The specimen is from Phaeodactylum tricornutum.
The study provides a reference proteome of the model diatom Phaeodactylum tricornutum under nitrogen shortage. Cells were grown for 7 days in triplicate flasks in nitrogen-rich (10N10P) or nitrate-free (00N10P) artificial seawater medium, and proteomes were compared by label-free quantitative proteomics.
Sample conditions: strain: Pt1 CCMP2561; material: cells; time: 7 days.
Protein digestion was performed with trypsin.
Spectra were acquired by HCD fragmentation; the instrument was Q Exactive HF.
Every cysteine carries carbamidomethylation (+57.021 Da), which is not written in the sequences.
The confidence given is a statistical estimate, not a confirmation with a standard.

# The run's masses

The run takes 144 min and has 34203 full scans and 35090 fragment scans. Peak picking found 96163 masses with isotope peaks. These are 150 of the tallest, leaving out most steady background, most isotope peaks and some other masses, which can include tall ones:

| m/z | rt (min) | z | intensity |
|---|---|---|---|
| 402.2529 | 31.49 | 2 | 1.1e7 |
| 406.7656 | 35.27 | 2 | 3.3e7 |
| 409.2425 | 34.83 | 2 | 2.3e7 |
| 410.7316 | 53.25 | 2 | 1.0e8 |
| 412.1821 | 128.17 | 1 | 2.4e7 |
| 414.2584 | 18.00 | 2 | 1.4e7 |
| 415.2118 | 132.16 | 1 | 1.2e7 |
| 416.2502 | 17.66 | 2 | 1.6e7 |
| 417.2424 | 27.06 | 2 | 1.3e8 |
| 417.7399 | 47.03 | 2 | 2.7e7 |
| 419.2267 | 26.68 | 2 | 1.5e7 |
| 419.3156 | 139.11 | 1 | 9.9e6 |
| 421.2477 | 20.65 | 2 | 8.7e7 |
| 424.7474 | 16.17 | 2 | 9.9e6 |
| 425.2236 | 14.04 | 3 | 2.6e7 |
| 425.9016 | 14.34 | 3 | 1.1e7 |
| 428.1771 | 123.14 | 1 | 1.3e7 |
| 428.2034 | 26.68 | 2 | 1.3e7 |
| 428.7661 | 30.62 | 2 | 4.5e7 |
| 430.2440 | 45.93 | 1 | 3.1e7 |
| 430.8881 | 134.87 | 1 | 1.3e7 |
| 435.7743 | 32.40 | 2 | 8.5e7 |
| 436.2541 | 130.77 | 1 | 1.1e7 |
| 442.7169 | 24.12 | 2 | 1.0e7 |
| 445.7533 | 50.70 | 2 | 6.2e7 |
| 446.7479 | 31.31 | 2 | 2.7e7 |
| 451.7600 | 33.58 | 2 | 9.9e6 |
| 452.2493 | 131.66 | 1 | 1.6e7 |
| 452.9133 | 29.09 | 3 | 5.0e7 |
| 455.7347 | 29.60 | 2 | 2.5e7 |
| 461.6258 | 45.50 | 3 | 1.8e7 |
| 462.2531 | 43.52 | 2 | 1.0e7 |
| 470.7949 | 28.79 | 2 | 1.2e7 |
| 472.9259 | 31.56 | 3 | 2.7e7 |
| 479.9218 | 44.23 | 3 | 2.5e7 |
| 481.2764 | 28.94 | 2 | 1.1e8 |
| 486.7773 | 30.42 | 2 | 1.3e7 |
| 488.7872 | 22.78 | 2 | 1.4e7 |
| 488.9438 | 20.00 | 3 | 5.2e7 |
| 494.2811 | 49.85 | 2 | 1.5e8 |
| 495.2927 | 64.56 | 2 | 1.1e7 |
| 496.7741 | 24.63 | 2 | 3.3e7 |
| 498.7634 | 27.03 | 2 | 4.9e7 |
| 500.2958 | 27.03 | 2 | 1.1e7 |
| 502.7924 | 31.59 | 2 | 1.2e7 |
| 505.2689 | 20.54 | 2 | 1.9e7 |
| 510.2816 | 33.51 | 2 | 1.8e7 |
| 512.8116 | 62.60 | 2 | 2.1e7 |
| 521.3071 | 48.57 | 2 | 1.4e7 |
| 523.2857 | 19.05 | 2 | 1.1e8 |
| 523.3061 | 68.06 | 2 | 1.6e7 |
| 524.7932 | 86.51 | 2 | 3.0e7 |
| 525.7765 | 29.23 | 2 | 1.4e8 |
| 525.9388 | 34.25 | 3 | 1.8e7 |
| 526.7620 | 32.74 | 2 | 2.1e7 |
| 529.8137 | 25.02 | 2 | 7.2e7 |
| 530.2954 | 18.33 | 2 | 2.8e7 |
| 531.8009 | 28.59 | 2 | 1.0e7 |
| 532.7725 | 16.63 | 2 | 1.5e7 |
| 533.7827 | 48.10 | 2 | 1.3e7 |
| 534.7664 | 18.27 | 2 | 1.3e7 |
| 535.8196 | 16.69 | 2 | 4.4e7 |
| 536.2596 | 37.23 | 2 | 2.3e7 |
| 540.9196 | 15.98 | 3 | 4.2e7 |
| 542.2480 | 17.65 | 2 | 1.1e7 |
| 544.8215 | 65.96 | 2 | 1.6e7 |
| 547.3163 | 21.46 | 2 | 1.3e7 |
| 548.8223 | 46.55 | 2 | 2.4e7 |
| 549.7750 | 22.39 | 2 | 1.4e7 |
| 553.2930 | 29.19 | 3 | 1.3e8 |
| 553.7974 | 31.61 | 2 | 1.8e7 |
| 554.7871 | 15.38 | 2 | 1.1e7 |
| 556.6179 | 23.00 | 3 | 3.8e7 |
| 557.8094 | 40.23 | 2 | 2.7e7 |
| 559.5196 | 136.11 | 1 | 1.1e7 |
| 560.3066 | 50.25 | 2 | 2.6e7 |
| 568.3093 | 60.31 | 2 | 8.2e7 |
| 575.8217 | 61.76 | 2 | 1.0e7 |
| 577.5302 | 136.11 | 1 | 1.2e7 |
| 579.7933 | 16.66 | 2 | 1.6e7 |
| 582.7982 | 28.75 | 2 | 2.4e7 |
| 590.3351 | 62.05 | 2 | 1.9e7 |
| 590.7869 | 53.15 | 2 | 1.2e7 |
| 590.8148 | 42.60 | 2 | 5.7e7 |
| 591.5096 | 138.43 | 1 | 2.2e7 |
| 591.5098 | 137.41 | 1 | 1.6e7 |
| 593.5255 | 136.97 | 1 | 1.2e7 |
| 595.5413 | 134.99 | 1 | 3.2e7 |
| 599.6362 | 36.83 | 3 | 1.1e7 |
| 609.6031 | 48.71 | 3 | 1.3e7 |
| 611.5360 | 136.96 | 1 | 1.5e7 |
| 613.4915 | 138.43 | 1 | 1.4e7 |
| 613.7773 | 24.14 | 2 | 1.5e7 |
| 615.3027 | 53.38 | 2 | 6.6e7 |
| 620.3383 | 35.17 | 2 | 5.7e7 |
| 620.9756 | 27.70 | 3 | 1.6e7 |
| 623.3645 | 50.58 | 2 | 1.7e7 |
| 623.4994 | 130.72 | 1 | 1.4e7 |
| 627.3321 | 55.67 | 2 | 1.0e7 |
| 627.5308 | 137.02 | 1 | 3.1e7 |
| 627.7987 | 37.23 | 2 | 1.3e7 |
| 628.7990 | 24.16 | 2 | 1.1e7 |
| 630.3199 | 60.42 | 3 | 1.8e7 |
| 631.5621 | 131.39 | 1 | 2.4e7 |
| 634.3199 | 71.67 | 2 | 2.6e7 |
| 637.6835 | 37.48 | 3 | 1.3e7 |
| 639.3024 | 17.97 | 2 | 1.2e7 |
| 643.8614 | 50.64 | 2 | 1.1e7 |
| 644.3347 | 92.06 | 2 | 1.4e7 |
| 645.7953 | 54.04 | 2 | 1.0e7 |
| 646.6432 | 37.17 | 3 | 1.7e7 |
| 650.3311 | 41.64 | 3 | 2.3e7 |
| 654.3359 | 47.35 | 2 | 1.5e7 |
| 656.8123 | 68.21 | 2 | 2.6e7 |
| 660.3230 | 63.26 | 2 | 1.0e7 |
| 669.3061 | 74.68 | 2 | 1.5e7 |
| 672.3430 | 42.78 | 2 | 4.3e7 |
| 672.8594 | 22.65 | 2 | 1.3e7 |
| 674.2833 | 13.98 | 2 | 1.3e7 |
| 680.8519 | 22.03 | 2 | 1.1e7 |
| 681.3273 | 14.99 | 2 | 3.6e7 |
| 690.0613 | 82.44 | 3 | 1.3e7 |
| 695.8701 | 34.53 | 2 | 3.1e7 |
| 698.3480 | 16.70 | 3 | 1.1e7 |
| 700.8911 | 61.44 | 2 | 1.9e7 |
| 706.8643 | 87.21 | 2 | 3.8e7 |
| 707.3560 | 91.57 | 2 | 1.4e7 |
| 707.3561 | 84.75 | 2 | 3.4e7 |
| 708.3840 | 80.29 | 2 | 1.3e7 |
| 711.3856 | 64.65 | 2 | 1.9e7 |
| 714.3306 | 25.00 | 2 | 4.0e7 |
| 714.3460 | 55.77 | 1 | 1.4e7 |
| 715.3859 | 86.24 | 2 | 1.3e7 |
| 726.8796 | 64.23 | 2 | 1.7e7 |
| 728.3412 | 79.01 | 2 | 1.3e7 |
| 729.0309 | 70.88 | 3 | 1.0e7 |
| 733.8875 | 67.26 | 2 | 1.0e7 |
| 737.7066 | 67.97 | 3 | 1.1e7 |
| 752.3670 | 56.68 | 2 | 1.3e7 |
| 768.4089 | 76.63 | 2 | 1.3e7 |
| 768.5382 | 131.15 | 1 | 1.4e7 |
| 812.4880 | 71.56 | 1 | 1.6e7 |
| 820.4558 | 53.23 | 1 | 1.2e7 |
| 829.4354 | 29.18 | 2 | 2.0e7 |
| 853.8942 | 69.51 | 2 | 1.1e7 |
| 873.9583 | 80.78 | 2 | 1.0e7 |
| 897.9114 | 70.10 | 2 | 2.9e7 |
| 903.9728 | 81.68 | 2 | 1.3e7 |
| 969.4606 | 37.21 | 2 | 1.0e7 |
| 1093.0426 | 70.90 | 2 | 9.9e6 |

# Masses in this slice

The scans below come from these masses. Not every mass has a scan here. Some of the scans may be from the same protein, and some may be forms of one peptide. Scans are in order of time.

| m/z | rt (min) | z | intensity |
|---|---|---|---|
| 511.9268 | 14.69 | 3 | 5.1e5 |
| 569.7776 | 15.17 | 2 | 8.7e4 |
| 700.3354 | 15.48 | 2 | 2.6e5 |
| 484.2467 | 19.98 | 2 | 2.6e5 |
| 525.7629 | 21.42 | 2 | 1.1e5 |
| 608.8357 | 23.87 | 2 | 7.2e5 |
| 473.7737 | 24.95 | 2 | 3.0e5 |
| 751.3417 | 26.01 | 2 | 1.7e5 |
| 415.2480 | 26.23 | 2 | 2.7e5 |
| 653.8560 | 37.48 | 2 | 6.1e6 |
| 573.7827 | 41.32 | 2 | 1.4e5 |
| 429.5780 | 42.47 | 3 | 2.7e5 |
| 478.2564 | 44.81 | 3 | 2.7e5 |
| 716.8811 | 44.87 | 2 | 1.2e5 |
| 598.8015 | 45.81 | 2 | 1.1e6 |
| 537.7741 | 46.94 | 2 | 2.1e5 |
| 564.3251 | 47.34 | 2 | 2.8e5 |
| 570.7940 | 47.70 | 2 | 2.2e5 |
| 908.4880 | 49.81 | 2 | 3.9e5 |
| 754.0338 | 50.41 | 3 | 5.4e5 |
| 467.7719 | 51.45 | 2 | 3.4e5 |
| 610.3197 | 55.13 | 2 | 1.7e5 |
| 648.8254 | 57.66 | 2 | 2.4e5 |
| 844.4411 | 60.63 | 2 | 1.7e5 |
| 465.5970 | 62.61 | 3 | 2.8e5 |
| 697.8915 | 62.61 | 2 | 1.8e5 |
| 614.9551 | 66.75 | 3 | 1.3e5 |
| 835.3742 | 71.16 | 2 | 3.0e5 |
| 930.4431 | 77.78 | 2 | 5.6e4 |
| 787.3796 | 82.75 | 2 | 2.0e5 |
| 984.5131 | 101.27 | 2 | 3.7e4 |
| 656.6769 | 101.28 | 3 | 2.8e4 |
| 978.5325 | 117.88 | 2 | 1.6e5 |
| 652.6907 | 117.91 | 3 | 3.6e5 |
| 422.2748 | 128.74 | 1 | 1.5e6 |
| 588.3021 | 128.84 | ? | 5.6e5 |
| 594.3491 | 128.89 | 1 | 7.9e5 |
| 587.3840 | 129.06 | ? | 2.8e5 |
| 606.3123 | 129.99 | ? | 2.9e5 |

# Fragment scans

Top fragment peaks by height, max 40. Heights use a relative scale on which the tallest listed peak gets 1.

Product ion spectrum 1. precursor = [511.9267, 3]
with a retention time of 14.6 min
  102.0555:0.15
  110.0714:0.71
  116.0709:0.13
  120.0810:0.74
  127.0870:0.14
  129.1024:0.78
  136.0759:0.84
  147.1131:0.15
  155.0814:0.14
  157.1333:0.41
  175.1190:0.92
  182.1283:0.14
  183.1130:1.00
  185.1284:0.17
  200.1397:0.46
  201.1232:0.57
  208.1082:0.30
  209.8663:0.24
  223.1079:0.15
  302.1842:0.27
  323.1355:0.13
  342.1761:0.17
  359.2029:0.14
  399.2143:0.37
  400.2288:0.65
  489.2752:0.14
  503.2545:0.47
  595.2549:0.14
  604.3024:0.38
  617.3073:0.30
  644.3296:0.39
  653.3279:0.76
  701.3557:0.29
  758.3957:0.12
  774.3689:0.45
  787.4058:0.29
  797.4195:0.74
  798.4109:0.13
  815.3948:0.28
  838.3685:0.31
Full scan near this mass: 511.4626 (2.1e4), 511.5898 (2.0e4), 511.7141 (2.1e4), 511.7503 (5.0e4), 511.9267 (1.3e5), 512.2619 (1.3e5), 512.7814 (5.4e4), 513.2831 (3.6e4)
Candidate peptides: {"EVSYRPTPTGSPSR": 0.90}
Protein: Exocyst complex subunit EXOC6/Sec15 C-terminal domain-containing protein (PHATRDRAFT_42858, B7FPT6)
Matched peaks: 102.0555 -> a1; 136.0759 -> imm. Y; 175.1190 -> y1; 201.1232 -> a2; 342.1761 -> y3-NH3; 359.2029 -> y3; 503.2545 -> y5; 604.3024 -> y6; 617.3073 -> b5-H2O; 644.3296 -> y12-H2O++; 653.3279 -> y12++; 701.3557 -> y7; 815.3948 -> b7-H2O

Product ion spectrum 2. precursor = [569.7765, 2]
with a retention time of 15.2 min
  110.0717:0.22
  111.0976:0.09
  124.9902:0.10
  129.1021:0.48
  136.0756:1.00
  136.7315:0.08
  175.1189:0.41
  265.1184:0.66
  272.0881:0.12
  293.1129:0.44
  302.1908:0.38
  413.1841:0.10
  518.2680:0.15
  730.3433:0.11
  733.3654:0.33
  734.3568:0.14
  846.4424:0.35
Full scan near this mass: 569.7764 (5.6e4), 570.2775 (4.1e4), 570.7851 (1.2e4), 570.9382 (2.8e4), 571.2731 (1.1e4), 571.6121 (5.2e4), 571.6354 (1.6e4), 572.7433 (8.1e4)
Candidate peptides: {"YELSQSGQAR": 0.90}
Protein: Uncharacterized protein (PHATRDRAFT_10865, B7FUN1)
Matched peaks: 136.0756 -> imm. Y; 175.1189 -> y1; 265.1184 -> a2; 293.1129 -> b2; 518.2680 -> y5; 733.3654 -> y7; 846.4424 -> y8

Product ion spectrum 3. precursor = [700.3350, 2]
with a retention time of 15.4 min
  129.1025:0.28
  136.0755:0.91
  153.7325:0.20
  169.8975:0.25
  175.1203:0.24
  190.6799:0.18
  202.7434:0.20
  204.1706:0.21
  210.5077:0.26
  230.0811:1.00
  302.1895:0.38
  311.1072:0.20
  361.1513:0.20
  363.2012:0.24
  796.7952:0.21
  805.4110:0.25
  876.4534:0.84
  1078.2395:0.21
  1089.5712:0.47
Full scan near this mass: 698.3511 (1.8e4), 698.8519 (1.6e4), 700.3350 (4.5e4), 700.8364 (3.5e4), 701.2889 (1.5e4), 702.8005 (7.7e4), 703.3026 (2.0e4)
Candidate peptides: {"YM[Oxidation]NVATNQVSTR": 0.90}
Protein: Peptidase M14 domain-containing protein (PHATRDRAFT_49091, B7G9G6)
Matched peaks: 136.0755 -> imm. Y; 175.1203 -> y1; 311.1072 -> b2; 361.1513 -> b3-CH4SO; 363.2012 -> y3; 805.4110 -> y7; 876.4534 -> y8; 1089.5712 -> y10

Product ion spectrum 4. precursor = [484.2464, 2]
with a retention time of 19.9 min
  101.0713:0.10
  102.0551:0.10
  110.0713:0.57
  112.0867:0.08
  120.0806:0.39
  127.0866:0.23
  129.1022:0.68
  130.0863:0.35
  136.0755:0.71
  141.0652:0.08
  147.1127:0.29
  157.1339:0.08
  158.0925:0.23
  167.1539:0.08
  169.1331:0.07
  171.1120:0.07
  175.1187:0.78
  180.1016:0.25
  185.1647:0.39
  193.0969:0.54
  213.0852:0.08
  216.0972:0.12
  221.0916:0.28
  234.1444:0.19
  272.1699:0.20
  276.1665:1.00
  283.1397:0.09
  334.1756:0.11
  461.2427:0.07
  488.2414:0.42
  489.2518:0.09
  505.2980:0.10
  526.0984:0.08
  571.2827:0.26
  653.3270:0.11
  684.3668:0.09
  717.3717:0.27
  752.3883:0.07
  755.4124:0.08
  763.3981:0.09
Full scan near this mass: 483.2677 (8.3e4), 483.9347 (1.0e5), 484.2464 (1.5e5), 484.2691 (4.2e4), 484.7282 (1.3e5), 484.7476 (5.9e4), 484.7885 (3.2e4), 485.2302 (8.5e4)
Candidate peptides: {"TNVYLSDR": 0.90}
Protein: Glutamate/phenylalanine/leucine/valine/L-tryptophan dehydrogenase C-terminal domain-containing protein (PHATRDRAFT_45239, B7FWY4)
Matched peaks: 112.0867 -> imm. R-NH3; 136.0755 -> imm. Y; 158.0925 -> y1-NH3; 175.1187 -> y1; 216.0972 -> b2; 653.3270 -> y5; 752.3883 -> y6

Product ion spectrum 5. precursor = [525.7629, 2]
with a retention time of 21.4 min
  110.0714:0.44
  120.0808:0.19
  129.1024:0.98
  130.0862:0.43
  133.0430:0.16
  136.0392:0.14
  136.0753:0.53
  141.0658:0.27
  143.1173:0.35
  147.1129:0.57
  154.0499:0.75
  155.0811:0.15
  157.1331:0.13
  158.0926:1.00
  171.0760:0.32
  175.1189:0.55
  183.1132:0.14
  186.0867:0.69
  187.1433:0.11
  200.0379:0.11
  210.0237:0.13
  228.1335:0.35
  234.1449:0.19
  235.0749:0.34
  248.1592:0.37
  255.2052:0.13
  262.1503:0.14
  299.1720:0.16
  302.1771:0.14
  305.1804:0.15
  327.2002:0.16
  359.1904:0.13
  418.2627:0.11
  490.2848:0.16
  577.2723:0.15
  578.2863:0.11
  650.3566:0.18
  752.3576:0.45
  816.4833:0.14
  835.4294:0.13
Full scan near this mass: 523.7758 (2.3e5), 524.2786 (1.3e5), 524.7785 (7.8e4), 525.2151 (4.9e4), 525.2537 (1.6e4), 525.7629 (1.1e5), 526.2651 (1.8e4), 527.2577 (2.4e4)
Candidate peptides: {"NAISSCLASK": 0.90}
Protein: Glutamate/phenylalanine/leucine/valine/L-tryptophan dehydrogenase C-terminal domain-containing protein (PHATRDRAFT_45239, B7FWY4)
Matched peaks: 129.1024 -> y1-H2O; 130.0862 -> y1-NH3; 133.0430 -> imm. C(cam); 147.1129 -> y1; 158.0926 -> a2; 186.0867 -> b2; 234.1449 -> y2; 299.1720 -> b3; 305.1804 -> y3; 359.1904 -> int(AISS); 418.2627 -> y4; 578.2863 -> y5; 752.3576 -> y7

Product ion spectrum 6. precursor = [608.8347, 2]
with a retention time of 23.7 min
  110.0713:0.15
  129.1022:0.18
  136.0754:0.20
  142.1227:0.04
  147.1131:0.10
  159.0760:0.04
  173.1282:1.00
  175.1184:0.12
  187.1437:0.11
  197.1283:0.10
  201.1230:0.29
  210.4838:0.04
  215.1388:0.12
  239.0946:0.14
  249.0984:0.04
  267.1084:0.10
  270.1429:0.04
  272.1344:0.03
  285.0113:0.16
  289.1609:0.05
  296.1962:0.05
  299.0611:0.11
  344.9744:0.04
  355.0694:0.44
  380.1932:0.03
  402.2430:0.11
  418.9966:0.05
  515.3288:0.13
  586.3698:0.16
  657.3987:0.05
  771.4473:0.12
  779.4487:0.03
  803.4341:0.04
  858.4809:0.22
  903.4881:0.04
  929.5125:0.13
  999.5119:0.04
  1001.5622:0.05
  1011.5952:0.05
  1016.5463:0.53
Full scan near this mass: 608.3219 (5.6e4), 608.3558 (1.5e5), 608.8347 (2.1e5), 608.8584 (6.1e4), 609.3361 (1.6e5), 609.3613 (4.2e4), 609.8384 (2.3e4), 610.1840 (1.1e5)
Candidate peptides: {"TVSASNAALINR": 0.99}
Protein: 3-hydroxyisobutyryl-CoA hydrolase (PTTT1_LOCUS54192, A0A8J9U0B6)
Matched peaks: 159.0760 -> int(SA); 173.1282 -> a2; 175.1184 -> y1; 201.1230 -> b2; 270.1429 -> b3-H2O; 272.1344 -> y2-NH3; 289.1609 -> y2; 402.2430 -> y3; 515.3288 -> y4; 586.3698 -> y5; 657.3987 -> y6; 771.4473 -> y7; 858.4809 -> y8; 929.5125 -> y9; 999.5119 -> y10-NH3; 1016.5463 -> y10

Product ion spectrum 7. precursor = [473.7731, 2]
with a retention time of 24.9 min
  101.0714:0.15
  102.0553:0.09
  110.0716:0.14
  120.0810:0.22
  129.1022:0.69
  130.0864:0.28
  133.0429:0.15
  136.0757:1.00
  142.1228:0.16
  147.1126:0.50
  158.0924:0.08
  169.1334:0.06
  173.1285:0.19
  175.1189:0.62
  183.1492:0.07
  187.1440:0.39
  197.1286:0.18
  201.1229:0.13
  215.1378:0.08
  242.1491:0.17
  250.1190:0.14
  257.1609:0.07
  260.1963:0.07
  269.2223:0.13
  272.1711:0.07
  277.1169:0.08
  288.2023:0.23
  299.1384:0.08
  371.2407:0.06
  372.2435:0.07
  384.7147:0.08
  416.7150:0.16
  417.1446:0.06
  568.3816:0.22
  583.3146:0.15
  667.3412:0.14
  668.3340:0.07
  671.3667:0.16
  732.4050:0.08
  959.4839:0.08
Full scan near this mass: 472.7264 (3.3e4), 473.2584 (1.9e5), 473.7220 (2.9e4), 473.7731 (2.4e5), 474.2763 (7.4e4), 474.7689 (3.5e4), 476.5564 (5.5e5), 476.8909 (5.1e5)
Candidate peptides: {"ITCAVAAIK": 0.90}
Protein: GDP-mannose 4,6-dehydratase (PTTT1_LOCUS26943, A0A8J9T515)
Matched peaks: 129.1022 -> y1-H2O; 130.0864 -> y1-NH3; 133.0429 -> imm. C(cam); 147.1126 -> y1; 187.1440 -> a2; 197.1286 -> b2-H2O; 215.1378 -> b2; 242.1491 -> int(AVA); 260.1963 -> y2; 732.4050 -> y7

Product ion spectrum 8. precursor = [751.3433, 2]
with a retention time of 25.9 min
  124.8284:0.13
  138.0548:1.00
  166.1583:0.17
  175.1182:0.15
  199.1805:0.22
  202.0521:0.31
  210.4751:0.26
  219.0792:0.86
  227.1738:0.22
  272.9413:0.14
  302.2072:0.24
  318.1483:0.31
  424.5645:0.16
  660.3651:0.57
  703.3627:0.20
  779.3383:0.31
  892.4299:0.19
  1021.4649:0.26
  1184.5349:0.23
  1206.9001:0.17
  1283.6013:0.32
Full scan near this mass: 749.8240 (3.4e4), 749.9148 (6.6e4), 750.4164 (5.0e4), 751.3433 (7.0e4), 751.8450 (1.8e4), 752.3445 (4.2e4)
Candidate peptides: {"AM[Oxidation]VYELCQSQTR": 0.99}
Protein: Glutamate/phenylalanine/leucine/valine/L-tryptophan dehydrogenase C-terminal domain-containing protein (PHATRDRAFT_45239, B7FWY4)
Matched peaks: 175.1182 -> y1; 219.0792 -> b2; 318.1483 -> b3; 779.3383 -> y6; 892.4299 -> y7; 1021.4649 -> y8; 1184.5349 -> y9; 1283.6013 -> y10

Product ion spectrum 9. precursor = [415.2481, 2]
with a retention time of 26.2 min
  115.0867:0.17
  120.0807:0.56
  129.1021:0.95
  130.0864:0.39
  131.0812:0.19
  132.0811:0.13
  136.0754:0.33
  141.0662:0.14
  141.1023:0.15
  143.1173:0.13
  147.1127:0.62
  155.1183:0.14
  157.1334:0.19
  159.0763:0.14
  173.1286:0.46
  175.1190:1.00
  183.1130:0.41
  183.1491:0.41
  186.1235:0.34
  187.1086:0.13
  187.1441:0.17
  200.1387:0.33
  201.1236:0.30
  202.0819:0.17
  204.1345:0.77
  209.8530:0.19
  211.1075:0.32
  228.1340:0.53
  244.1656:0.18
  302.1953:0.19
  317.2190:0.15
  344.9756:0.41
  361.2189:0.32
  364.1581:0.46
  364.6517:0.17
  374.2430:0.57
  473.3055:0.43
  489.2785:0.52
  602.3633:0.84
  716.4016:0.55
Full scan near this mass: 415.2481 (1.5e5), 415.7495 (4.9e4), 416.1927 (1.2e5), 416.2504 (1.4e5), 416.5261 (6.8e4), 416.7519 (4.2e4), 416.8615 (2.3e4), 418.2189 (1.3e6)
Candidate peptides: {"LNLQSVR": 0.98}
Protein: Ribosome recycling factor domain-containing protein (PTTT1_LOCUS36658, A0A8J9T1D8)
Matched peaks: 175.1190 -> y1; 200.1387 -> a2; 211.1075 -> b2-NH3; 228.1340 -> b2; 361.2189 -> y3; 489.2785 -> y4; 602.3633 -> y5; 716.4016 -> y6

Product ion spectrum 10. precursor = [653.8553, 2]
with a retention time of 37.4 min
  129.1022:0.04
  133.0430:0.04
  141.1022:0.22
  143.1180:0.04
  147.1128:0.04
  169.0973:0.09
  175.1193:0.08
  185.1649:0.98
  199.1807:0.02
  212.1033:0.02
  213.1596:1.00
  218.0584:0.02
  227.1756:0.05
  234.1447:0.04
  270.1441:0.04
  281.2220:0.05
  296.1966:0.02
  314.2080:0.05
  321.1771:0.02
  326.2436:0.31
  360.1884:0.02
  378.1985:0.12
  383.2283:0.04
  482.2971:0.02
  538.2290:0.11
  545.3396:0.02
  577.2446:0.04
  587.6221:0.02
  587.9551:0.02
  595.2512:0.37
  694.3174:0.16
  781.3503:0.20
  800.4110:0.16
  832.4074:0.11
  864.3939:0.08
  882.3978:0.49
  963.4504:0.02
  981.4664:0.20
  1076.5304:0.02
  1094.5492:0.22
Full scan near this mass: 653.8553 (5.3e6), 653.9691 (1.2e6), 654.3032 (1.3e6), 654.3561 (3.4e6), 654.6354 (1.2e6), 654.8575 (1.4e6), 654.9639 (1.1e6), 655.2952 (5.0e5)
Candidate peptides: {"VILVTSVGCGSSK": 0.99}
Protein: NAD(P)-binding domain-containing protein (PHATRDRAFT_26382, B7FVE3)
Matched peaks: 129.1022 -> y1-H2O; 133.0430 -> imm. C(cam); 147.1128 -> y1; 185.1649 -> a2; 199.1807 -> int(IL-CO); 213.1596 -> b2; 218.0584 -> int(GC); 227.1756 -> int(IL); 234.1447 -> y2; 296.1966 -> int(LVT-H2O); 314.2080 -> int(LVT); 321.1771 -> y3; 326.2436 -> b3; 360.1884 -> y4-H2O; 378.1985 -> y4; 538.2290 -> y5; 577.2446 -> y6-H2O; 595.2512 -> y6; 694.3174 -> y7; 781.3503 -> y8; 864.3939 -> y9-H2O; 882.3978 -> y9; 963.4504 -> y10-H2O; 981.4664 -> y10; 1076.5304 -> y11-H2O; 1094.5492 -> y11

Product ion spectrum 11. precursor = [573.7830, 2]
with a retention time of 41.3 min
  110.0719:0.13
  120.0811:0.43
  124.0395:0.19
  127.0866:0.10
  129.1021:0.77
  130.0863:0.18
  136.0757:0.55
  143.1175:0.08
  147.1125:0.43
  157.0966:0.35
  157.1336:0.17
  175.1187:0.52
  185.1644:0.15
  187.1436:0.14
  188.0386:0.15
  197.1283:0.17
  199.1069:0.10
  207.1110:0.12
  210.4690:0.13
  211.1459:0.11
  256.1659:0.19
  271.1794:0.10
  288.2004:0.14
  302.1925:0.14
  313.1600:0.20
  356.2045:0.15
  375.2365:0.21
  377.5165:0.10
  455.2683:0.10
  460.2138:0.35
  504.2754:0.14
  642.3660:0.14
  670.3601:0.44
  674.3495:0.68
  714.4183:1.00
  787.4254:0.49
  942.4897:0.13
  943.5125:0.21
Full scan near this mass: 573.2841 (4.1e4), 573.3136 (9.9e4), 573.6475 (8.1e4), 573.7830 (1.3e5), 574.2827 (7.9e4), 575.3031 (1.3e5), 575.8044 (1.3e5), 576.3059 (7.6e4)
Candidate peptides: {"GM[Oxidation]NNPLESLR": 0.99}
Protein: Uncharacterized protein (PHATRDRAFT_44298, B7FTM0)
Matched peaks: 175.1187 -> y1; 271.1794 -> y2-NH3; 288.2004 -> y2; 375.2365 -> y3; 504.2754 -> y4; 714.4183 -> y6; 942.4897 -> y8

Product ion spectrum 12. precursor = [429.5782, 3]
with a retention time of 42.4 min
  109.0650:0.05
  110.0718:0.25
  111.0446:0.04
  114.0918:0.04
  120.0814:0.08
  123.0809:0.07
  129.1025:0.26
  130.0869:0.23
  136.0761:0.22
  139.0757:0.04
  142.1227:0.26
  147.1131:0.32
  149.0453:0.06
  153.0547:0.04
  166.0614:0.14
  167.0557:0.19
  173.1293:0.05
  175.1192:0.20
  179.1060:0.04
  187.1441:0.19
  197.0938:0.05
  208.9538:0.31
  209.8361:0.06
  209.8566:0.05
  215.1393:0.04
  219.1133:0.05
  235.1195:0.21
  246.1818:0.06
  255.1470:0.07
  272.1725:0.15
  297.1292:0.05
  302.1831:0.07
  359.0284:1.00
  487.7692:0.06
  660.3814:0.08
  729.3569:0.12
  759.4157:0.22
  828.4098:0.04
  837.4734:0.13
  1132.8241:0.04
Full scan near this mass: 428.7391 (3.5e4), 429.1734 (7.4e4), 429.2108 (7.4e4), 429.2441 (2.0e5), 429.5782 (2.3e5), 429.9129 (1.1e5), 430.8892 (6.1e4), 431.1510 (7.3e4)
Candidate peptides: {"ITPHYDSLLVK selected as M+1": 0.99}
Protein: pyruvate carboxylase (PYC1, B7GBG1)
Matched peaks: 110.0718 -> imm. H; 129.1025 -> y1-H2O; 130.0869 -> y1-NH3; 136.0761 -> imm. Y; 147.1131 -> y1; 187.1441 -> a2; 215.1393 -> b2; 246.1818 -> y2; 487.7692 -> y8++; 837.4734 -> y7

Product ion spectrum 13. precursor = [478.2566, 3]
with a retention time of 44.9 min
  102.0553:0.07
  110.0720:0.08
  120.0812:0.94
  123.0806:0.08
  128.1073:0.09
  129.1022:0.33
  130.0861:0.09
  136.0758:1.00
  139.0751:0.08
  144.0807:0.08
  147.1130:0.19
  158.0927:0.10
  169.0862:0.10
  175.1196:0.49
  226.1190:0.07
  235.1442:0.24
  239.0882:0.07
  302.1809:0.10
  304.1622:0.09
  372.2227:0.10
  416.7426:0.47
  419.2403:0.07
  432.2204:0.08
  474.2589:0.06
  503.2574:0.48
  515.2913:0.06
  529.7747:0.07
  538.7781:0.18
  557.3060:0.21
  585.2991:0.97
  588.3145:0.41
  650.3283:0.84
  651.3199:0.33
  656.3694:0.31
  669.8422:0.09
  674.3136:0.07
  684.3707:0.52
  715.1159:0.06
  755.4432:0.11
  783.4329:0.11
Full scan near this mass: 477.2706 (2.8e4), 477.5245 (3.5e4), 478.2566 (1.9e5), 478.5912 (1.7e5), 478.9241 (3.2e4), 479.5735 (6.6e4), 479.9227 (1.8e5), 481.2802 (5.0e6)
Candidate peptides: {"GRELEVVFAQER": 0.99}
Protein: RRM domain-containing protein (PTTT1_LOCUS10935, A0A8J9X2J0)
Matched peaks: 102.0553 -> imm. E; 120.0812 -> imm. F; 158.0927 -> y1-NH3; 175.1196 -> y1; 304.1622 -> y2; 432.2204 -> y3; 503.2574 -> y4; 557.3060 -> a5; 585.2991 -> b5; 650.3283 -> y5; 656.3694 -> a6; 684.3707 -> b6; 755.4432 -> a7; 783.4329 -> b7

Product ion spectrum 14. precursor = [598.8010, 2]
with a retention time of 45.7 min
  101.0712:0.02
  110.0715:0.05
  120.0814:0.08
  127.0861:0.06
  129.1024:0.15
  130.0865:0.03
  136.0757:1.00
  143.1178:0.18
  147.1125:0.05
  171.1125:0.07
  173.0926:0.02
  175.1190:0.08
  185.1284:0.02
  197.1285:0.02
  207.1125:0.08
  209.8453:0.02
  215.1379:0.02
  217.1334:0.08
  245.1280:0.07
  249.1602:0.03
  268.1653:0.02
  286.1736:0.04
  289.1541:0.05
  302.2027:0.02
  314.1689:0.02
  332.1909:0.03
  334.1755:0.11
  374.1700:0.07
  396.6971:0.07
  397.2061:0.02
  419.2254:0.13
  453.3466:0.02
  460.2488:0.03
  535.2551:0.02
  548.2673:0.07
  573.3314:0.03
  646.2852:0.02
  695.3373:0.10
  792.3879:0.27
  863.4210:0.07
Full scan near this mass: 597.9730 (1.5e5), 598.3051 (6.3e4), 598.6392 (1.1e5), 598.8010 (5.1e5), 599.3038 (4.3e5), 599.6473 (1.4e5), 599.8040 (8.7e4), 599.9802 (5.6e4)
Candidate peptides: {"GLYAPFESGQK": 0.99}
Protein: pyruvate carboxylase (PYC1, B7GBG1)
Matched peaks: 101.0712 -> imm. Q; 120.0814 -> imm. F; 129.1024 -> y1-H2O; 130.0865 -> y1-NH3; 136.0757 -> imm. Y; 143.1178 -> a2; 147.1125 -> y1; 171.1125 -> b2; 217.1334 -> int(PF-CO); 245.1280 -> int(PF); 332.1909 -> y3; 334.1755 -> b3; 374.1700 -> int(PFE); 396.6971 -> y7++; 419.2254 -> y4; 548.2673 -> y5; 646.2852 -> int(PFESGQ); 695.3373 -> y6; 792.3879 -> y7; 863.4210 -> y8

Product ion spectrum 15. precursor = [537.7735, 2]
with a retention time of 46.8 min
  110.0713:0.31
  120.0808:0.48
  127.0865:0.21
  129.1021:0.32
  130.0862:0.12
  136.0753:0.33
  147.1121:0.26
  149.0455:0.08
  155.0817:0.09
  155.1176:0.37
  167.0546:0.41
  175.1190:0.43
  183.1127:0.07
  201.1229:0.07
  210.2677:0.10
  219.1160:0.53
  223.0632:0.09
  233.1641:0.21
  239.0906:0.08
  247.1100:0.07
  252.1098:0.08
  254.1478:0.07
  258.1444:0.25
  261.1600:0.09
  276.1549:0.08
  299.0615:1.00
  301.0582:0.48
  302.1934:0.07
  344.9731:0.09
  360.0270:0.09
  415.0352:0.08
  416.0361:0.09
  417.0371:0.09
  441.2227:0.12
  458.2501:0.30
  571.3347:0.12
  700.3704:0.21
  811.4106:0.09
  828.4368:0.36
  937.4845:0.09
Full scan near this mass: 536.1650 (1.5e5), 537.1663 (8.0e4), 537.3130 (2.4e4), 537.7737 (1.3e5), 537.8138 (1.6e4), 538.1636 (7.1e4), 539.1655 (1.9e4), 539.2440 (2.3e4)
Candidate peptides: {"M[Oxidation]VQELPWR": 0.99}
Protein: Glutamate/phenylalanine/leucine/valine/L-tryptophan dehydrogenase C-terminal domain-containing protein (PHATRDRAFT_45239, B7FWY4)
Matched peaks: 175.1190 -> y1; 183.1127 -> b2-CH4SO; 219.1160 -> a2; 247.1100 -> b2; 441.2227 -> y3-NH3; 458.2501 -> y3; 571.3347 -> y4; 700.3704 -> y5; 811.4106 -> y6-NH3; 828.4368 -> y6

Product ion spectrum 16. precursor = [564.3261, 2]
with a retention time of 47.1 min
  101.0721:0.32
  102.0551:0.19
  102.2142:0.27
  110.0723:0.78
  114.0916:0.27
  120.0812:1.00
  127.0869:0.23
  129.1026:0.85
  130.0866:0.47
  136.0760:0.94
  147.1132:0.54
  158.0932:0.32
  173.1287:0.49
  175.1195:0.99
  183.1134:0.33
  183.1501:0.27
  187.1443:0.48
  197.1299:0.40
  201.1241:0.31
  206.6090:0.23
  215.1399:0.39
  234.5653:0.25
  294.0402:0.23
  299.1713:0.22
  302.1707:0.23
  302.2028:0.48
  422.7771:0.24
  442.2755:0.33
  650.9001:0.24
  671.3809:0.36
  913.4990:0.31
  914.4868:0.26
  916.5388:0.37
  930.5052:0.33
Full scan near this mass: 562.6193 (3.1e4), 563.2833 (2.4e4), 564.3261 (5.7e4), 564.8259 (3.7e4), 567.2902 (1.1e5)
Candidate peptides: {"LTLEQTPLGR": 0.90}
Protein: Exocyst complex subunit EXOC6/Sec15 C-terminal domain-containing protein (PHATRDRAFT_42858, B7FPT6)
Matched peaks: 101.0721 -> imm. Q; 102.0551 -> imm. E; 158.0932 -> y1-NH3; 175.1195 -> y1; 187.1443 -> a2; 197.1299 -> b2-H2O; 215.1399 -> b2; 442.2755 -> y4; 671.3809 -> y6; 913.4990 -> y8

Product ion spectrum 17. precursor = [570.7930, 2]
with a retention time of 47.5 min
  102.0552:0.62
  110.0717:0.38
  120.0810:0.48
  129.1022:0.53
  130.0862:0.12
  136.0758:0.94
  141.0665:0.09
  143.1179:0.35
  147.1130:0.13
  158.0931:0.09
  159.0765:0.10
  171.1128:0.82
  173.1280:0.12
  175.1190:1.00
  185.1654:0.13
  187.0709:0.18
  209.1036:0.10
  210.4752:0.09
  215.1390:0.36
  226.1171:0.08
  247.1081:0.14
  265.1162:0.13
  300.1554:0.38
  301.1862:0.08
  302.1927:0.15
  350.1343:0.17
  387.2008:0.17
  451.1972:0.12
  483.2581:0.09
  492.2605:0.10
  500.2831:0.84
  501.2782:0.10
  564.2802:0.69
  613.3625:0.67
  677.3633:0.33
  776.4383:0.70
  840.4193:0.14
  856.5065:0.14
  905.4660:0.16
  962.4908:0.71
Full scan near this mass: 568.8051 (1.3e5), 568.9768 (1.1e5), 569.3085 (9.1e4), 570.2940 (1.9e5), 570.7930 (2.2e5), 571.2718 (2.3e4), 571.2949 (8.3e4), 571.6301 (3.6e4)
Candidate peptides: {"LGEYILM[Oxidation]ER selected as M+1": 0.99}
Protein: Glutathione synthetase (gshB, B5Y5J7)
Matched peaks: 102.0552 -> imm. E; 136.0758 -> imm. Y; 143.1179 -> a2; 158.0931 -> y1-NH3; 171.1128 -> b2; 175.1190 -> y1; 300.1554 -> b3; 350.1343 -> int(GEY); 387.2008 -> y3-CH4SO; 451.1972 -> y3; 500.2831 -> y4-CH4SO; 564.2802 -> y4; 613.3625 -> y5-CH4SO; 677.3633 -> y5; 962.4908 -> y8-CH4SO

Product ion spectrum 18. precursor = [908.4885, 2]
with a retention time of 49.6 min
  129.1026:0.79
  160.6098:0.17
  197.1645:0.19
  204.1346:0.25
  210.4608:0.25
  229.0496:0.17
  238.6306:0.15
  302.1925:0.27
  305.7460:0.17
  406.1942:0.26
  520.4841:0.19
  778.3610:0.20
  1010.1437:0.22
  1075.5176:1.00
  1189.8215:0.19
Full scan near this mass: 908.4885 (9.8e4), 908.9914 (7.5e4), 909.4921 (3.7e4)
Candidate peptides: {"KVLTAIDPSIDSAVSDGK": 0.60, "another sequence or form": 0.40}
Protein: NAD(P)-binding domain-containing protein (PHATRDRAFT_26382, B7FVE3), if the peptide is right
Matched peaks: 129.1026 -> y1-H2O; 204.1346 -> y2; 406.1942 -> y4; 778.3610 -> y8; 1075.5176 -> y11

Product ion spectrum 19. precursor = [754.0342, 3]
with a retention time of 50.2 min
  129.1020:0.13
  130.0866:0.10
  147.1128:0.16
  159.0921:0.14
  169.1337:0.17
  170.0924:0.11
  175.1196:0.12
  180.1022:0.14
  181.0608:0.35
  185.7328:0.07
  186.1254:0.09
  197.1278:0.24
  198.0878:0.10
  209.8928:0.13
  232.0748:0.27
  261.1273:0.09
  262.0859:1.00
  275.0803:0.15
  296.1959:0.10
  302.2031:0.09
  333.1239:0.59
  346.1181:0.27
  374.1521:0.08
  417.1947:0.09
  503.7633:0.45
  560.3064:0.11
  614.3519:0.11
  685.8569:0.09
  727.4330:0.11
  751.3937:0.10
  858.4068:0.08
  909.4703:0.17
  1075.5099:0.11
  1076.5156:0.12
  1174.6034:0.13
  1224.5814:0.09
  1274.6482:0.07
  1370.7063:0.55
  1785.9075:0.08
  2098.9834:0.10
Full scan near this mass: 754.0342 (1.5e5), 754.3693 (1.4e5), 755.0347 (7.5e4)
Candidate peptides: {"NM[Oxidation]AIACNVPVVAGSHDAFATAK": 0.90}
Protein: pyruvate carboxylase (PYC1, B7GBG1)
Matched peaks: 129.1020 -> y1-H2O; 130.0866 -> y1-NH3; 147.1128 -> y1; 198.0878 -> b2-CH4SO; 262.0859 -> b2; 296.1959 -> int(VPV); 333.1239 -> b3; 346.1181 -> int(ACN); 374.1521 -> int(CNV); 685.8569 -> y14++; 1075.5099 -> y11; 1076.5156 -> y11 iso1; 1370.7063 -> y14

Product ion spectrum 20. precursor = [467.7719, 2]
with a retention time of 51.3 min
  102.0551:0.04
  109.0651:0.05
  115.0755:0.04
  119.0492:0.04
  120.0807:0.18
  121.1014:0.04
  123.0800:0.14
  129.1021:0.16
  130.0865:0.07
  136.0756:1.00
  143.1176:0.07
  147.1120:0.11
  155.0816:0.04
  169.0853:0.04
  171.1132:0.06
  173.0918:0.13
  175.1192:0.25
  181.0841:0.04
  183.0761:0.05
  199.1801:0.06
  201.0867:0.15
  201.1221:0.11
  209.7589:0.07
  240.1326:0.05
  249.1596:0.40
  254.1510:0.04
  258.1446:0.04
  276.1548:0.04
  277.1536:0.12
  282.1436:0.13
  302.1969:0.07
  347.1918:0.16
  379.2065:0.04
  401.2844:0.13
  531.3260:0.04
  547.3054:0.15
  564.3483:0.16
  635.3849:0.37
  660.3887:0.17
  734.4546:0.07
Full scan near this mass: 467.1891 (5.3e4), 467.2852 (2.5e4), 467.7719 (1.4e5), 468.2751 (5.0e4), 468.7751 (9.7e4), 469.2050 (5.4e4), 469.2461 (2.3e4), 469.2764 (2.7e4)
Candidate peptides: {"EAVAYLLR": 0.99}
Protein: 3-hydroxyisobutyryl-CoA hydrolase (PTTT1_LOCUS54192, A0A8J9U0B6)
Matched peaks: 102.0551 -> a1; 136.0756 -> imm. Y; 143.1176 -> int(AV-CO); 171.1132 -> int(AV); 173.0918 -> a2; 175.1192 -> y1; 183.0761 -> b2-H2O; 201.0867 -> b2; 249.1596 -> int(YL-CO); 277.1536 -> int(YL); 282.1436 -> b3-H2O; 401.2844 -> y3; 564.3483 -> y4; 635.3849 -> y5; 734.4546 -> y6

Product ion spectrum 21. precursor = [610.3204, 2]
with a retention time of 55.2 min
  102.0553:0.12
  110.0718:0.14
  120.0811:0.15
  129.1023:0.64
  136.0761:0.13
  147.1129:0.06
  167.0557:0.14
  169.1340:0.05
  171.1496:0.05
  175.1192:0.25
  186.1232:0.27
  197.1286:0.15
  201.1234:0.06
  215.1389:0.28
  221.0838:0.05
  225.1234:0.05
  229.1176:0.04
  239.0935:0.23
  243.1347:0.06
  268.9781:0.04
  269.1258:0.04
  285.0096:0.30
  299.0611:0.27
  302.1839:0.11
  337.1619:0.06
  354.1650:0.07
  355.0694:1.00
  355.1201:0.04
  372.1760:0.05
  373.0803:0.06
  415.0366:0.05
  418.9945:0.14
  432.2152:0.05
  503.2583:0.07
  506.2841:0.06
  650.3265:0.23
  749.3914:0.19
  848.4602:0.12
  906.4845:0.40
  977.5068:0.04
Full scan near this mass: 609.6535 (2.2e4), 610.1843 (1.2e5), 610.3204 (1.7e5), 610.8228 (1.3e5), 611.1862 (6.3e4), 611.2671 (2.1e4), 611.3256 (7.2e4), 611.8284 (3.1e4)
Compared with scan 13, the neutral mass is about 213.12 Da lighter. Shared peaks include scan 13's y1, y3, y4 and y5. Moved by the same mass: that scan's b5 to 372.1760 (b3 here).
Candidate peptides: {"ELEVVFAQER": 0.99}
Protein: RRM domain-containing protein (PTTT1_LOCUS10935, A0A8J9X2J0)
Matched peaks: 102.0553 -> a1; 120.0811 -> imm. F; 175.1192 -> y1; 215.1389 -> a2; 225.1234 -> b2-H2O; 243.1347 -> b2; 354.1650 -> b3-H2O; 372.1760 -> b3; 432.2152 -> y3; 503.2583 -> y4; 650.3265 -> y5; 749.3914 -> y6; 848.4602 -> y7; 977.5068 -> y8

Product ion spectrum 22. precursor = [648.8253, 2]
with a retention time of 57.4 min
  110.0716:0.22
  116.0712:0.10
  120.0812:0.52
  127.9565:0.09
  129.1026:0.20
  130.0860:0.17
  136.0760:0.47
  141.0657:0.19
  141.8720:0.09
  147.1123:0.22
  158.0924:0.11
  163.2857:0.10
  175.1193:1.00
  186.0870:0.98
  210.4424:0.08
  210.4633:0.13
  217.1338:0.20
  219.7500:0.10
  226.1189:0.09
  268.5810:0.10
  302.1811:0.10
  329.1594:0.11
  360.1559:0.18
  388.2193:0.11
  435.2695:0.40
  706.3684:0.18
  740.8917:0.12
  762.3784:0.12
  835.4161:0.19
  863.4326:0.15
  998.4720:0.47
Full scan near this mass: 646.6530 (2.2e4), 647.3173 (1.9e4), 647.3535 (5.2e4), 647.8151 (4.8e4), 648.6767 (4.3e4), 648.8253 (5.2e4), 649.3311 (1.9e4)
Candidate peptides: {"ANIYETLTSER": 0.99}
Protein: Glutamate/phenylalanine/leucine/valine/L-tryptophan dehydrogenase C-terminal domain-containing protein (PHATRDRAFT_45239, B7FWY4)
Matched peaks: 136.0760 -> imm. Y; 158.0924 -> a2; 175.1193 -> y1; 186.0870 -> b2; 706.3684 -> y6; 835.4161 -> y7; 998.4720 -> y8

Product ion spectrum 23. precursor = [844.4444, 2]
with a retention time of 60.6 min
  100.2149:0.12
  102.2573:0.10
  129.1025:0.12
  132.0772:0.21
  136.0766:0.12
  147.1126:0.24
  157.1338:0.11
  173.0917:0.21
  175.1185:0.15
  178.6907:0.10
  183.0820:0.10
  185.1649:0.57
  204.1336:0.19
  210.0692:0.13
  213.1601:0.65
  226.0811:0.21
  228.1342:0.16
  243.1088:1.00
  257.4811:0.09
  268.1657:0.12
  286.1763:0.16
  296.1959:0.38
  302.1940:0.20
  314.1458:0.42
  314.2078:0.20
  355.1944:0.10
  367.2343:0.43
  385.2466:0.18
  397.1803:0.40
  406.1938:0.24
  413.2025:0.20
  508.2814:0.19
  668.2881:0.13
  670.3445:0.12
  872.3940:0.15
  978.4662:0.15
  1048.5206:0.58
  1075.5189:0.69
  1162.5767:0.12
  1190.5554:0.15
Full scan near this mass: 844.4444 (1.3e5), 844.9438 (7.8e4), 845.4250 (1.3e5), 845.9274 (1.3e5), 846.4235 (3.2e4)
Candidate peptides: {"VLTAIDPSIDSAVSDGK": 0.99}
Protein: NAD(P)-binding domain-containing protein (PHATRDRAFT_26382, B7FVE3)
Matched peaks: 129.1025 -> y1-H2O; 147.1126 -> y1; 173.0917 -> int(TA); 185.1649 -> a2; 204.1336 -> y2; 213.1601 -> b2; 268.1657 -> int(LTA-H2O); 286.1763 -> int(LTA); 296.1959 -> b3-H2O; 314.2078 -> b3; 367.2343 -> b4-H2O; 385.2466 -> b4; 406.1938 -> y4; 413.2025 -> int(IDPS); 978.4662 -> y10; 1075.5189 -> y11; 1190.5554 -> y12

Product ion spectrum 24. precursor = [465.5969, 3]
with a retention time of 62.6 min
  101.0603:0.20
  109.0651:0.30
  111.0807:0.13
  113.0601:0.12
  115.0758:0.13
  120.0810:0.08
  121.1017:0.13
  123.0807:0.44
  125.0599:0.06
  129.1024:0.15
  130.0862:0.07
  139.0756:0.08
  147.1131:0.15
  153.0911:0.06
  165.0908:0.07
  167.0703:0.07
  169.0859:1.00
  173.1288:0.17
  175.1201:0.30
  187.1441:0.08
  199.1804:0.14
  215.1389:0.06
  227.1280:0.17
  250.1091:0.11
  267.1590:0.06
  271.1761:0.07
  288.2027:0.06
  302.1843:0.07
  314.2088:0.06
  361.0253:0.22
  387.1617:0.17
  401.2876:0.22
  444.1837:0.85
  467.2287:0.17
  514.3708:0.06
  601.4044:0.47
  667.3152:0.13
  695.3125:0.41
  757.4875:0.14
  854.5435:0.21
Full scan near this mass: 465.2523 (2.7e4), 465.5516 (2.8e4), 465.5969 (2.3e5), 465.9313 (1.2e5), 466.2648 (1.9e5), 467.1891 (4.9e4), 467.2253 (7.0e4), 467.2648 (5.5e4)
Candidate peptides: {"RDDGPPGVSLLIR": 0.99}
Protein: RRM domain-containing protein (PTTT1_LOCUS10935, A0A8J9X2J0)
Matched peaks: 175.1201 -> y1; 271.1761 -> y2-NH3; 288.2027 -> y2; 314.2088 -> int(SLL); 387.1617 -> b3; 401.2876 -> y3; 444.1837 -> b4; 514.3708 -> y4; 601.4044 -> y5; 667.3152 -> a7; 695.3125 -> b7; 757.4875 -> y7; 854.5435 -> y8

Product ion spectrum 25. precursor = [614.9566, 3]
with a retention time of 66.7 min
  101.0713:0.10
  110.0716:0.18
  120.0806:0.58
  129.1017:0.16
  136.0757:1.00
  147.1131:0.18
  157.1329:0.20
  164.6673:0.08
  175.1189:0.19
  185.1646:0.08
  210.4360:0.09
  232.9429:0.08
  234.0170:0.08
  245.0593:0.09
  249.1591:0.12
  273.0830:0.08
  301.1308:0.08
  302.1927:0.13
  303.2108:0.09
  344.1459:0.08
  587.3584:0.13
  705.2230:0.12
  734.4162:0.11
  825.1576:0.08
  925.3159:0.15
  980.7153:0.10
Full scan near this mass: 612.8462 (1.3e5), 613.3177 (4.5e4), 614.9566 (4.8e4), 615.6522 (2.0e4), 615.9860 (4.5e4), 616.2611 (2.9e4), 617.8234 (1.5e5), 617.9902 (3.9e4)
Candidate peptides: {"HYDECYGLAFAQQLK": 0.90}
Protein: Glutamate/phenylalanine/leucine/valine/L-tryptophan dehydrogenase C-terminal domain-containing protein (PHATRDRAFT_45239, B7FWY4)
Matched peaks: 101.0713 -> imm. Q; 110.0716 -> imm. H; 120.0806 -> imm. F; 129.1017 -> y1-H2O; 136.0757 -> imm. Y; 147.1131 -> y1; 301.1308 -> b2; 587.3584 -> y5; 705.2230 -> b5; 734.4162 -> y6; 925.3159 -> b7

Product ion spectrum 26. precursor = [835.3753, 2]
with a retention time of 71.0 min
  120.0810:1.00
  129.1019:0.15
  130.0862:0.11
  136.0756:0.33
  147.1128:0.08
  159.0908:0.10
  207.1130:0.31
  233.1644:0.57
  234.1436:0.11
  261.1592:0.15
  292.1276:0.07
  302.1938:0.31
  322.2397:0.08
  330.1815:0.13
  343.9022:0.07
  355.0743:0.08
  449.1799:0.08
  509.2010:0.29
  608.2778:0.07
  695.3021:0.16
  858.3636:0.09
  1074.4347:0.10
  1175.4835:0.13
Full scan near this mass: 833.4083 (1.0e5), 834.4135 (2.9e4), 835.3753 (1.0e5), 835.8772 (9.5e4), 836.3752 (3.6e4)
Candidate peptides: {"FLSFTDTYSVCDSK": 0.99}
Protein: Uncharacterized protein (PTTT1_LOCUS14754, A0A8J9S2J6)
Matched peaks: 120.0810 -> imm. F; 129.1019 -> y1-H2O; 130.0862 -> y1-NH3; 136.0756 -> imm. Y; 147.1128 -> y1; 233.1644 -> a2; 234.1436 -> y2; 261.1592 -> b2; 330.1815 -> b3-H2O; 509.2010 -> y4; 695.3021 -> y6; 858.3636 -> y7; 1074.4347 -> y9; 1175.4835 -> y10

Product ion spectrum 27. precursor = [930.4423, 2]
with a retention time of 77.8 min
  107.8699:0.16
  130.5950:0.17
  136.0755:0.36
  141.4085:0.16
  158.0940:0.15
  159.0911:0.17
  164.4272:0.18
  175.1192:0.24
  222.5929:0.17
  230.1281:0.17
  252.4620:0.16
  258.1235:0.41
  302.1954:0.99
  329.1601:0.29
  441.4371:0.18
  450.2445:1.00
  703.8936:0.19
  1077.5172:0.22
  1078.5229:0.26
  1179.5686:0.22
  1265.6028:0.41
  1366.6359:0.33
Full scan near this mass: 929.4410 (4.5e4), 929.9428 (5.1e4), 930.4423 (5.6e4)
Candidate peptides: {"WAAYTSTANEVVDGAFR selected as M+2": 0.90}
Protein: 3-hydroxyisobutyryl-CoA hydrolase (PTTT1_LOCUS54192, A0A8J9U0B6)
Matched peaks: 136.0755 -> imm. Y; 158.0940 -> y1-NH3; 159.0911 -> imm. W; 175.1192 -> y1; 230.1281 -> a2; 258.1235 -> b2; 329.1601 -> b3; 450.2445 -> y4; 1077.5172 -> y10; 1078.5229 -> y10 iso1; 1265.6028 -> y12; 1366.6359 -> y13

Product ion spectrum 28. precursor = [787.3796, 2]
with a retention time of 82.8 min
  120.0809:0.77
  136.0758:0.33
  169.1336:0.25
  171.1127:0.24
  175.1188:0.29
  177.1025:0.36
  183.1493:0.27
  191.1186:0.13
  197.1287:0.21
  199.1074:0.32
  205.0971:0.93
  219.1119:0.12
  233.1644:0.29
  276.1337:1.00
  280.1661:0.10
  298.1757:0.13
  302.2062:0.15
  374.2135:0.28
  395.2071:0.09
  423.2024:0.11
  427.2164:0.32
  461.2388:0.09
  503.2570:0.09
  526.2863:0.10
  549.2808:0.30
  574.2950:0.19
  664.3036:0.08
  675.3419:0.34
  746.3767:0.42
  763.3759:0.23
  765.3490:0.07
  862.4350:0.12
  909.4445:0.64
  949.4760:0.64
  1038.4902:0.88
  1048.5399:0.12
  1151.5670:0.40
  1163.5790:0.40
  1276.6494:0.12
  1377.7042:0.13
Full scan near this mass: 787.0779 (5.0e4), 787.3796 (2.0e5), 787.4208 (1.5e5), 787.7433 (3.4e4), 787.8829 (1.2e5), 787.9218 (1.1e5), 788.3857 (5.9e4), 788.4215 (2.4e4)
Candidate peptides: {"GFAFIEYATAEQAR": 0.90}
Protein: RRM domain-containing protein (PTTT1_LOCUS10935, A0A8J9X2J0)
Matched peaks: 120.0809 -> imm. F; 136.0758 -> imm. Y; 175.1188 -> y1; 177.1025 -> a2; 191.1186 -> int(FA-CO); 205.0971 -> b2; 219.1119 -> int(FA); 276.1337 -> b3; 374.2135 -> y3; 395.2071 -> a4; 423.2024 -> b4; 461.2388 -> int(AFIE); 503.2570 -> y4; 574.2950 -> y5; 675.3419 -> y6; 746.3767 -> y7; 909.4445 -> y8; 1038.4902 -> y9; 1151.5670 -> y10

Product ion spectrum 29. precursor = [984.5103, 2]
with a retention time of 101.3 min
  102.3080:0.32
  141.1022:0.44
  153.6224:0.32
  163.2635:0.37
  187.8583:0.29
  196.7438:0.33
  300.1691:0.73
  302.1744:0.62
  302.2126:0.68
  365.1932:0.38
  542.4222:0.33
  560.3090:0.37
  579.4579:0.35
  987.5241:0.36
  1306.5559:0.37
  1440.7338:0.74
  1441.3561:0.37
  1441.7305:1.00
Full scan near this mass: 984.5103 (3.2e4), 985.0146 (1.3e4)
Candidate peptides: {"IWLDPNEINEIALANSR": 0.90}
Protein: Ribosomal protein L19 (PHATRDRAFT_30262, B7GAA5)
Matched peaks: 300.1691 -> b2; 560.3090 -> y5; 987.5241 -> y9; 1440.7338 -> y13; 1441.7305 -> y13 iso1

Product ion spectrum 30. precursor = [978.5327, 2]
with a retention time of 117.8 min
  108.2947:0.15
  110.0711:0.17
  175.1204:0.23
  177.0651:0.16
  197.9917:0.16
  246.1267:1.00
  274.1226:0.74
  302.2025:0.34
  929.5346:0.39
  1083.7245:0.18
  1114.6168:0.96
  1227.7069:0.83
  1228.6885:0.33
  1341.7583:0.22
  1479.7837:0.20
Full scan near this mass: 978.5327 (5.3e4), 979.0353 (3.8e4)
Candidate peptides: {"CIVDQLLGQGSEVVALVR": 0.90}
Protein: NAD(P)-binding domain-containing protein (PHATRDRAFT_26382, B7FVE3)
Matched peaks: 175.1204 -> y1; 246.1267 -> a2; 274.1226 -> b2; 929.5346 -> y9; 1114.6168 -> y11; 1227.7069 -> y12

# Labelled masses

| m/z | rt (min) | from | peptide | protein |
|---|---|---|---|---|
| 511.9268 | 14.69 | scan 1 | EVSYRPTPTGSPSR | Exocyst complex subunit EXOC6/Sec15 C-terminal domain-containing protein (B7FPT6) |
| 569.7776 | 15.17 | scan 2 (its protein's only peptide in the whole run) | YELSQSGQAR | Uncharacterized protein (B7FUN1) (rests on one peptide) |
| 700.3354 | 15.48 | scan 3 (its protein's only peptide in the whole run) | YM[Oxidation]NVATNQVSTR | Peptidase M14 domain-containing protein (B7G9G6) (rests on one peptide) |
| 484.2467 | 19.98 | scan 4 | TNVYLSDR | Glutamate/phenylalanine/leucine/valine/L-tryptophan dehydrogenase C-terminal domain-containing protein (B7FWY4) |
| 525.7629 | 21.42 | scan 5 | NAISSCLASK | Glutamate/phenylalanine/leucine/valine/L-tryptophan dehydrogenase C-terminal domain-containing protein (B7FWY4) |
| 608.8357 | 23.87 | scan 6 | TVSASNAALINR | 3-hydroxyisobutyryl-CoA hydrolase (A0A8J9U0B6) |
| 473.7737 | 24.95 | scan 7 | ITCAVAAIK | GDP-mannose 4,6-dehydratase (A0A8J9T515) |
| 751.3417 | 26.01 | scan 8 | AM[Oxidation]VYELCQSQTR | Glutamate/phenylalanine/leucine/valine/L-tryptophan dehydrogenase C-terminal domain-containing protein (B7FWY4) |
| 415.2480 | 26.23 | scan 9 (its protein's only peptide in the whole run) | LNLQSVR | Ribosome recycling factor domain-containing protein (A0A8J9T1D8) (rests on one peptide) |
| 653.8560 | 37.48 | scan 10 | VILVTSVGCGSSK | NAD(P)-binding domain-containing protein (B7FVE3) |
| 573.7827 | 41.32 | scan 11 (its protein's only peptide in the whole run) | GM[Oxidation]NNPLESLR | Uncharacterized protein (B7FTM0) (rests on one peptide) |
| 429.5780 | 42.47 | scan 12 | ITPHYDSLLVK selected as M+1 | PYC1 |
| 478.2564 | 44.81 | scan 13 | GRELEVVFAQER | RRM domain-containing protein (A0A8J9X2J0) |
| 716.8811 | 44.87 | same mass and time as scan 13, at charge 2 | GRELEVVFAQER | RRM domain-containing protein (A0A8J9X2J0) |
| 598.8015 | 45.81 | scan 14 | GLYAPFESGQK | PYC1 |
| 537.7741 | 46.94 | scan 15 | M[Oxidation]VQELPWR | Glutamate/phenylalanine/leucine/valine/L-tryptophan dehydrogenase C-terminal domain-containing protein (B7FWY4) |
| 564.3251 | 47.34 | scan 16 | LTLEQTPLGR | Exocyst complex subunit EXOC6/Sec15 C-terminal domain-containing protein (B7FPT6) |
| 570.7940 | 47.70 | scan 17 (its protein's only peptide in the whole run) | LGEYILM[Oxidation]ER selected as M+1 | gshB (rests on one peptide) |
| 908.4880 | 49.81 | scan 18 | KVLTAIDPSIDSAVSDGK (uncertain) | NAD(P)-binding domain-containing protein (B7FVE3), if the peptide is right |
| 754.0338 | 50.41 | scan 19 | NM[Oxidation]AIACNVPVVAGSHDAFATAK | PYC1 |
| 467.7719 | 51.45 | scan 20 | EAVAYLLR | 3-hydroxyisobutyryl-CoA hydrolase (A0A8J9U0B6) |
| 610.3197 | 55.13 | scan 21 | ELEVVFAQER | RRM domain-containing protein (A0A8J9X2J0) |
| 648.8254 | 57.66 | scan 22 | ANIYETLTSER | Glutamate/phenylalanine/leucine/valine/L-tryptophan dehydrogenase C-terminal domain-containing protein (B7FWY4) |
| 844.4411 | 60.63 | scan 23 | VLTAIDPSIDSAVSDGK | NAD(P)-binding domain-containing protein (B7FVE3) |
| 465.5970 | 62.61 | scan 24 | RDDGPPGVSLLIR | RRM domain-containing protein (A0A8J9X2J0) |
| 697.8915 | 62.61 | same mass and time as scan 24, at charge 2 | RDDGPPGVSLLIR | RRM domain-containing protein (A0A8J9X2J0) |
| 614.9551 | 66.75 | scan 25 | HYDECYGLAFAQQLK | Glutamate/phenylalanine/leucine/valine/L-tryptophan dehydrogenase C-terminal domain-containing protein (B7FWY4) |
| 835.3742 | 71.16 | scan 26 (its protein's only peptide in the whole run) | FLSFTDTYSVCDSK | Uncharacterized protein (A0A8J9S2J6) (rests on one peptide) |
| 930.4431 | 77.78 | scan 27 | WAAYTSTANEVVDGAFR selected as M+2 | 3-hydroxyisobutyryl-CoA hydrolase (A0A8J9U0B6) |
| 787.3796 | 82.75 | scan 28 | GFAFIEYATAEQAR | RRM domain-containing protein (A0A8J9X2J0) |
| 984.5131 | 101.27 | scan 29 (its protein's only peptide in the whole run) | IWLDPNEINEIALANSR | Ribosomal protein L19 (B7GAA5) (rests on one peptide) |
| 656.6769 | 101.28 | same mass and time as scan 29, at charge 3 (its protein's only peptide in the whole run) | IWLDPNEINEIALANSR | Ribosomal protein L19 (B7GAA5) (rests on one peptide) |
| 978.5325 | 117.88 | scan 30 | CIVDQLLGQGSEVVALVR | NAD(P)-binding domain-containing protein (B7FVE3) |
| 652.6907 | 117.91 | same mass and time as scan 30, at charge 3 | CIVDQLLGQGSEVVALVR | NAD(P)-binding domain-containing protein (B7FVE3) |
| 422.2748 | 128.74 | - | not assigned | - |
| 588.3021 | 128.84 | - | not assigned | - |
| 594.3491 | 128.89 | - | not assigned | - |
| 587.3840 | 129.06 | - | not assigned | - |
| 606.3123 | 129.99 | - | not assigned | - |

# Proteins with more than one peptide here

- Scans 1 and 16: 2 peptides of Exocyst complex subunit EXOC6/Sec15 C-terminal domain-containing protein (PHATRDRAFT_42858, B7FPT6). These scans cover residues 7-20 and 215-224 of its 1105 residues.
- Scans 4, 5, 8, 15, 22 and 25: 6 peptides of Glutamate/phenylalanine/leucine/valine/L-tryptophan dehydrogenase C-terminal domain-containing protein (PHATRDRAFT_45239, B7FWY4). These scans cover residues 96-107, 180-187, 438-448, 512-519, 586-600 and 1020-1029 of its 1097 residues.
- Scans 6, 20 and 27: 3 peptides of 3-hydroxyisobutyryl-CoA hydrolase (PTTT1_LOCUS54192, A0A8J9U0B6). These scans cover residues 17-28, 161-168 and 473-489 of its 510 residues.
- Scans 10, 23 and 30: 3 peptides of NAD(P)-binding domain-containing protein (PHATRDRAFT_26382, B7FVE3). These scans cover residues 58-75, 147-159 and 244-260 of its 267 residues. Scan 18 may belong here too.
- Scans 12, 14 and 19: 3 peptides of pyruvate carboxylase (PYC1, B7GBG1). These scans cover residues 210-231, 476-486 and 905-915 of its 1252 residues.
- Scans 13, 21, 24 and 28: 4 peptides of RRM domain-containing protein (PTTT1_LOCUS10935, A0A8J9X2J0). These scans cover residues 11-23, 60-73 and 86-97 of its 106 residues.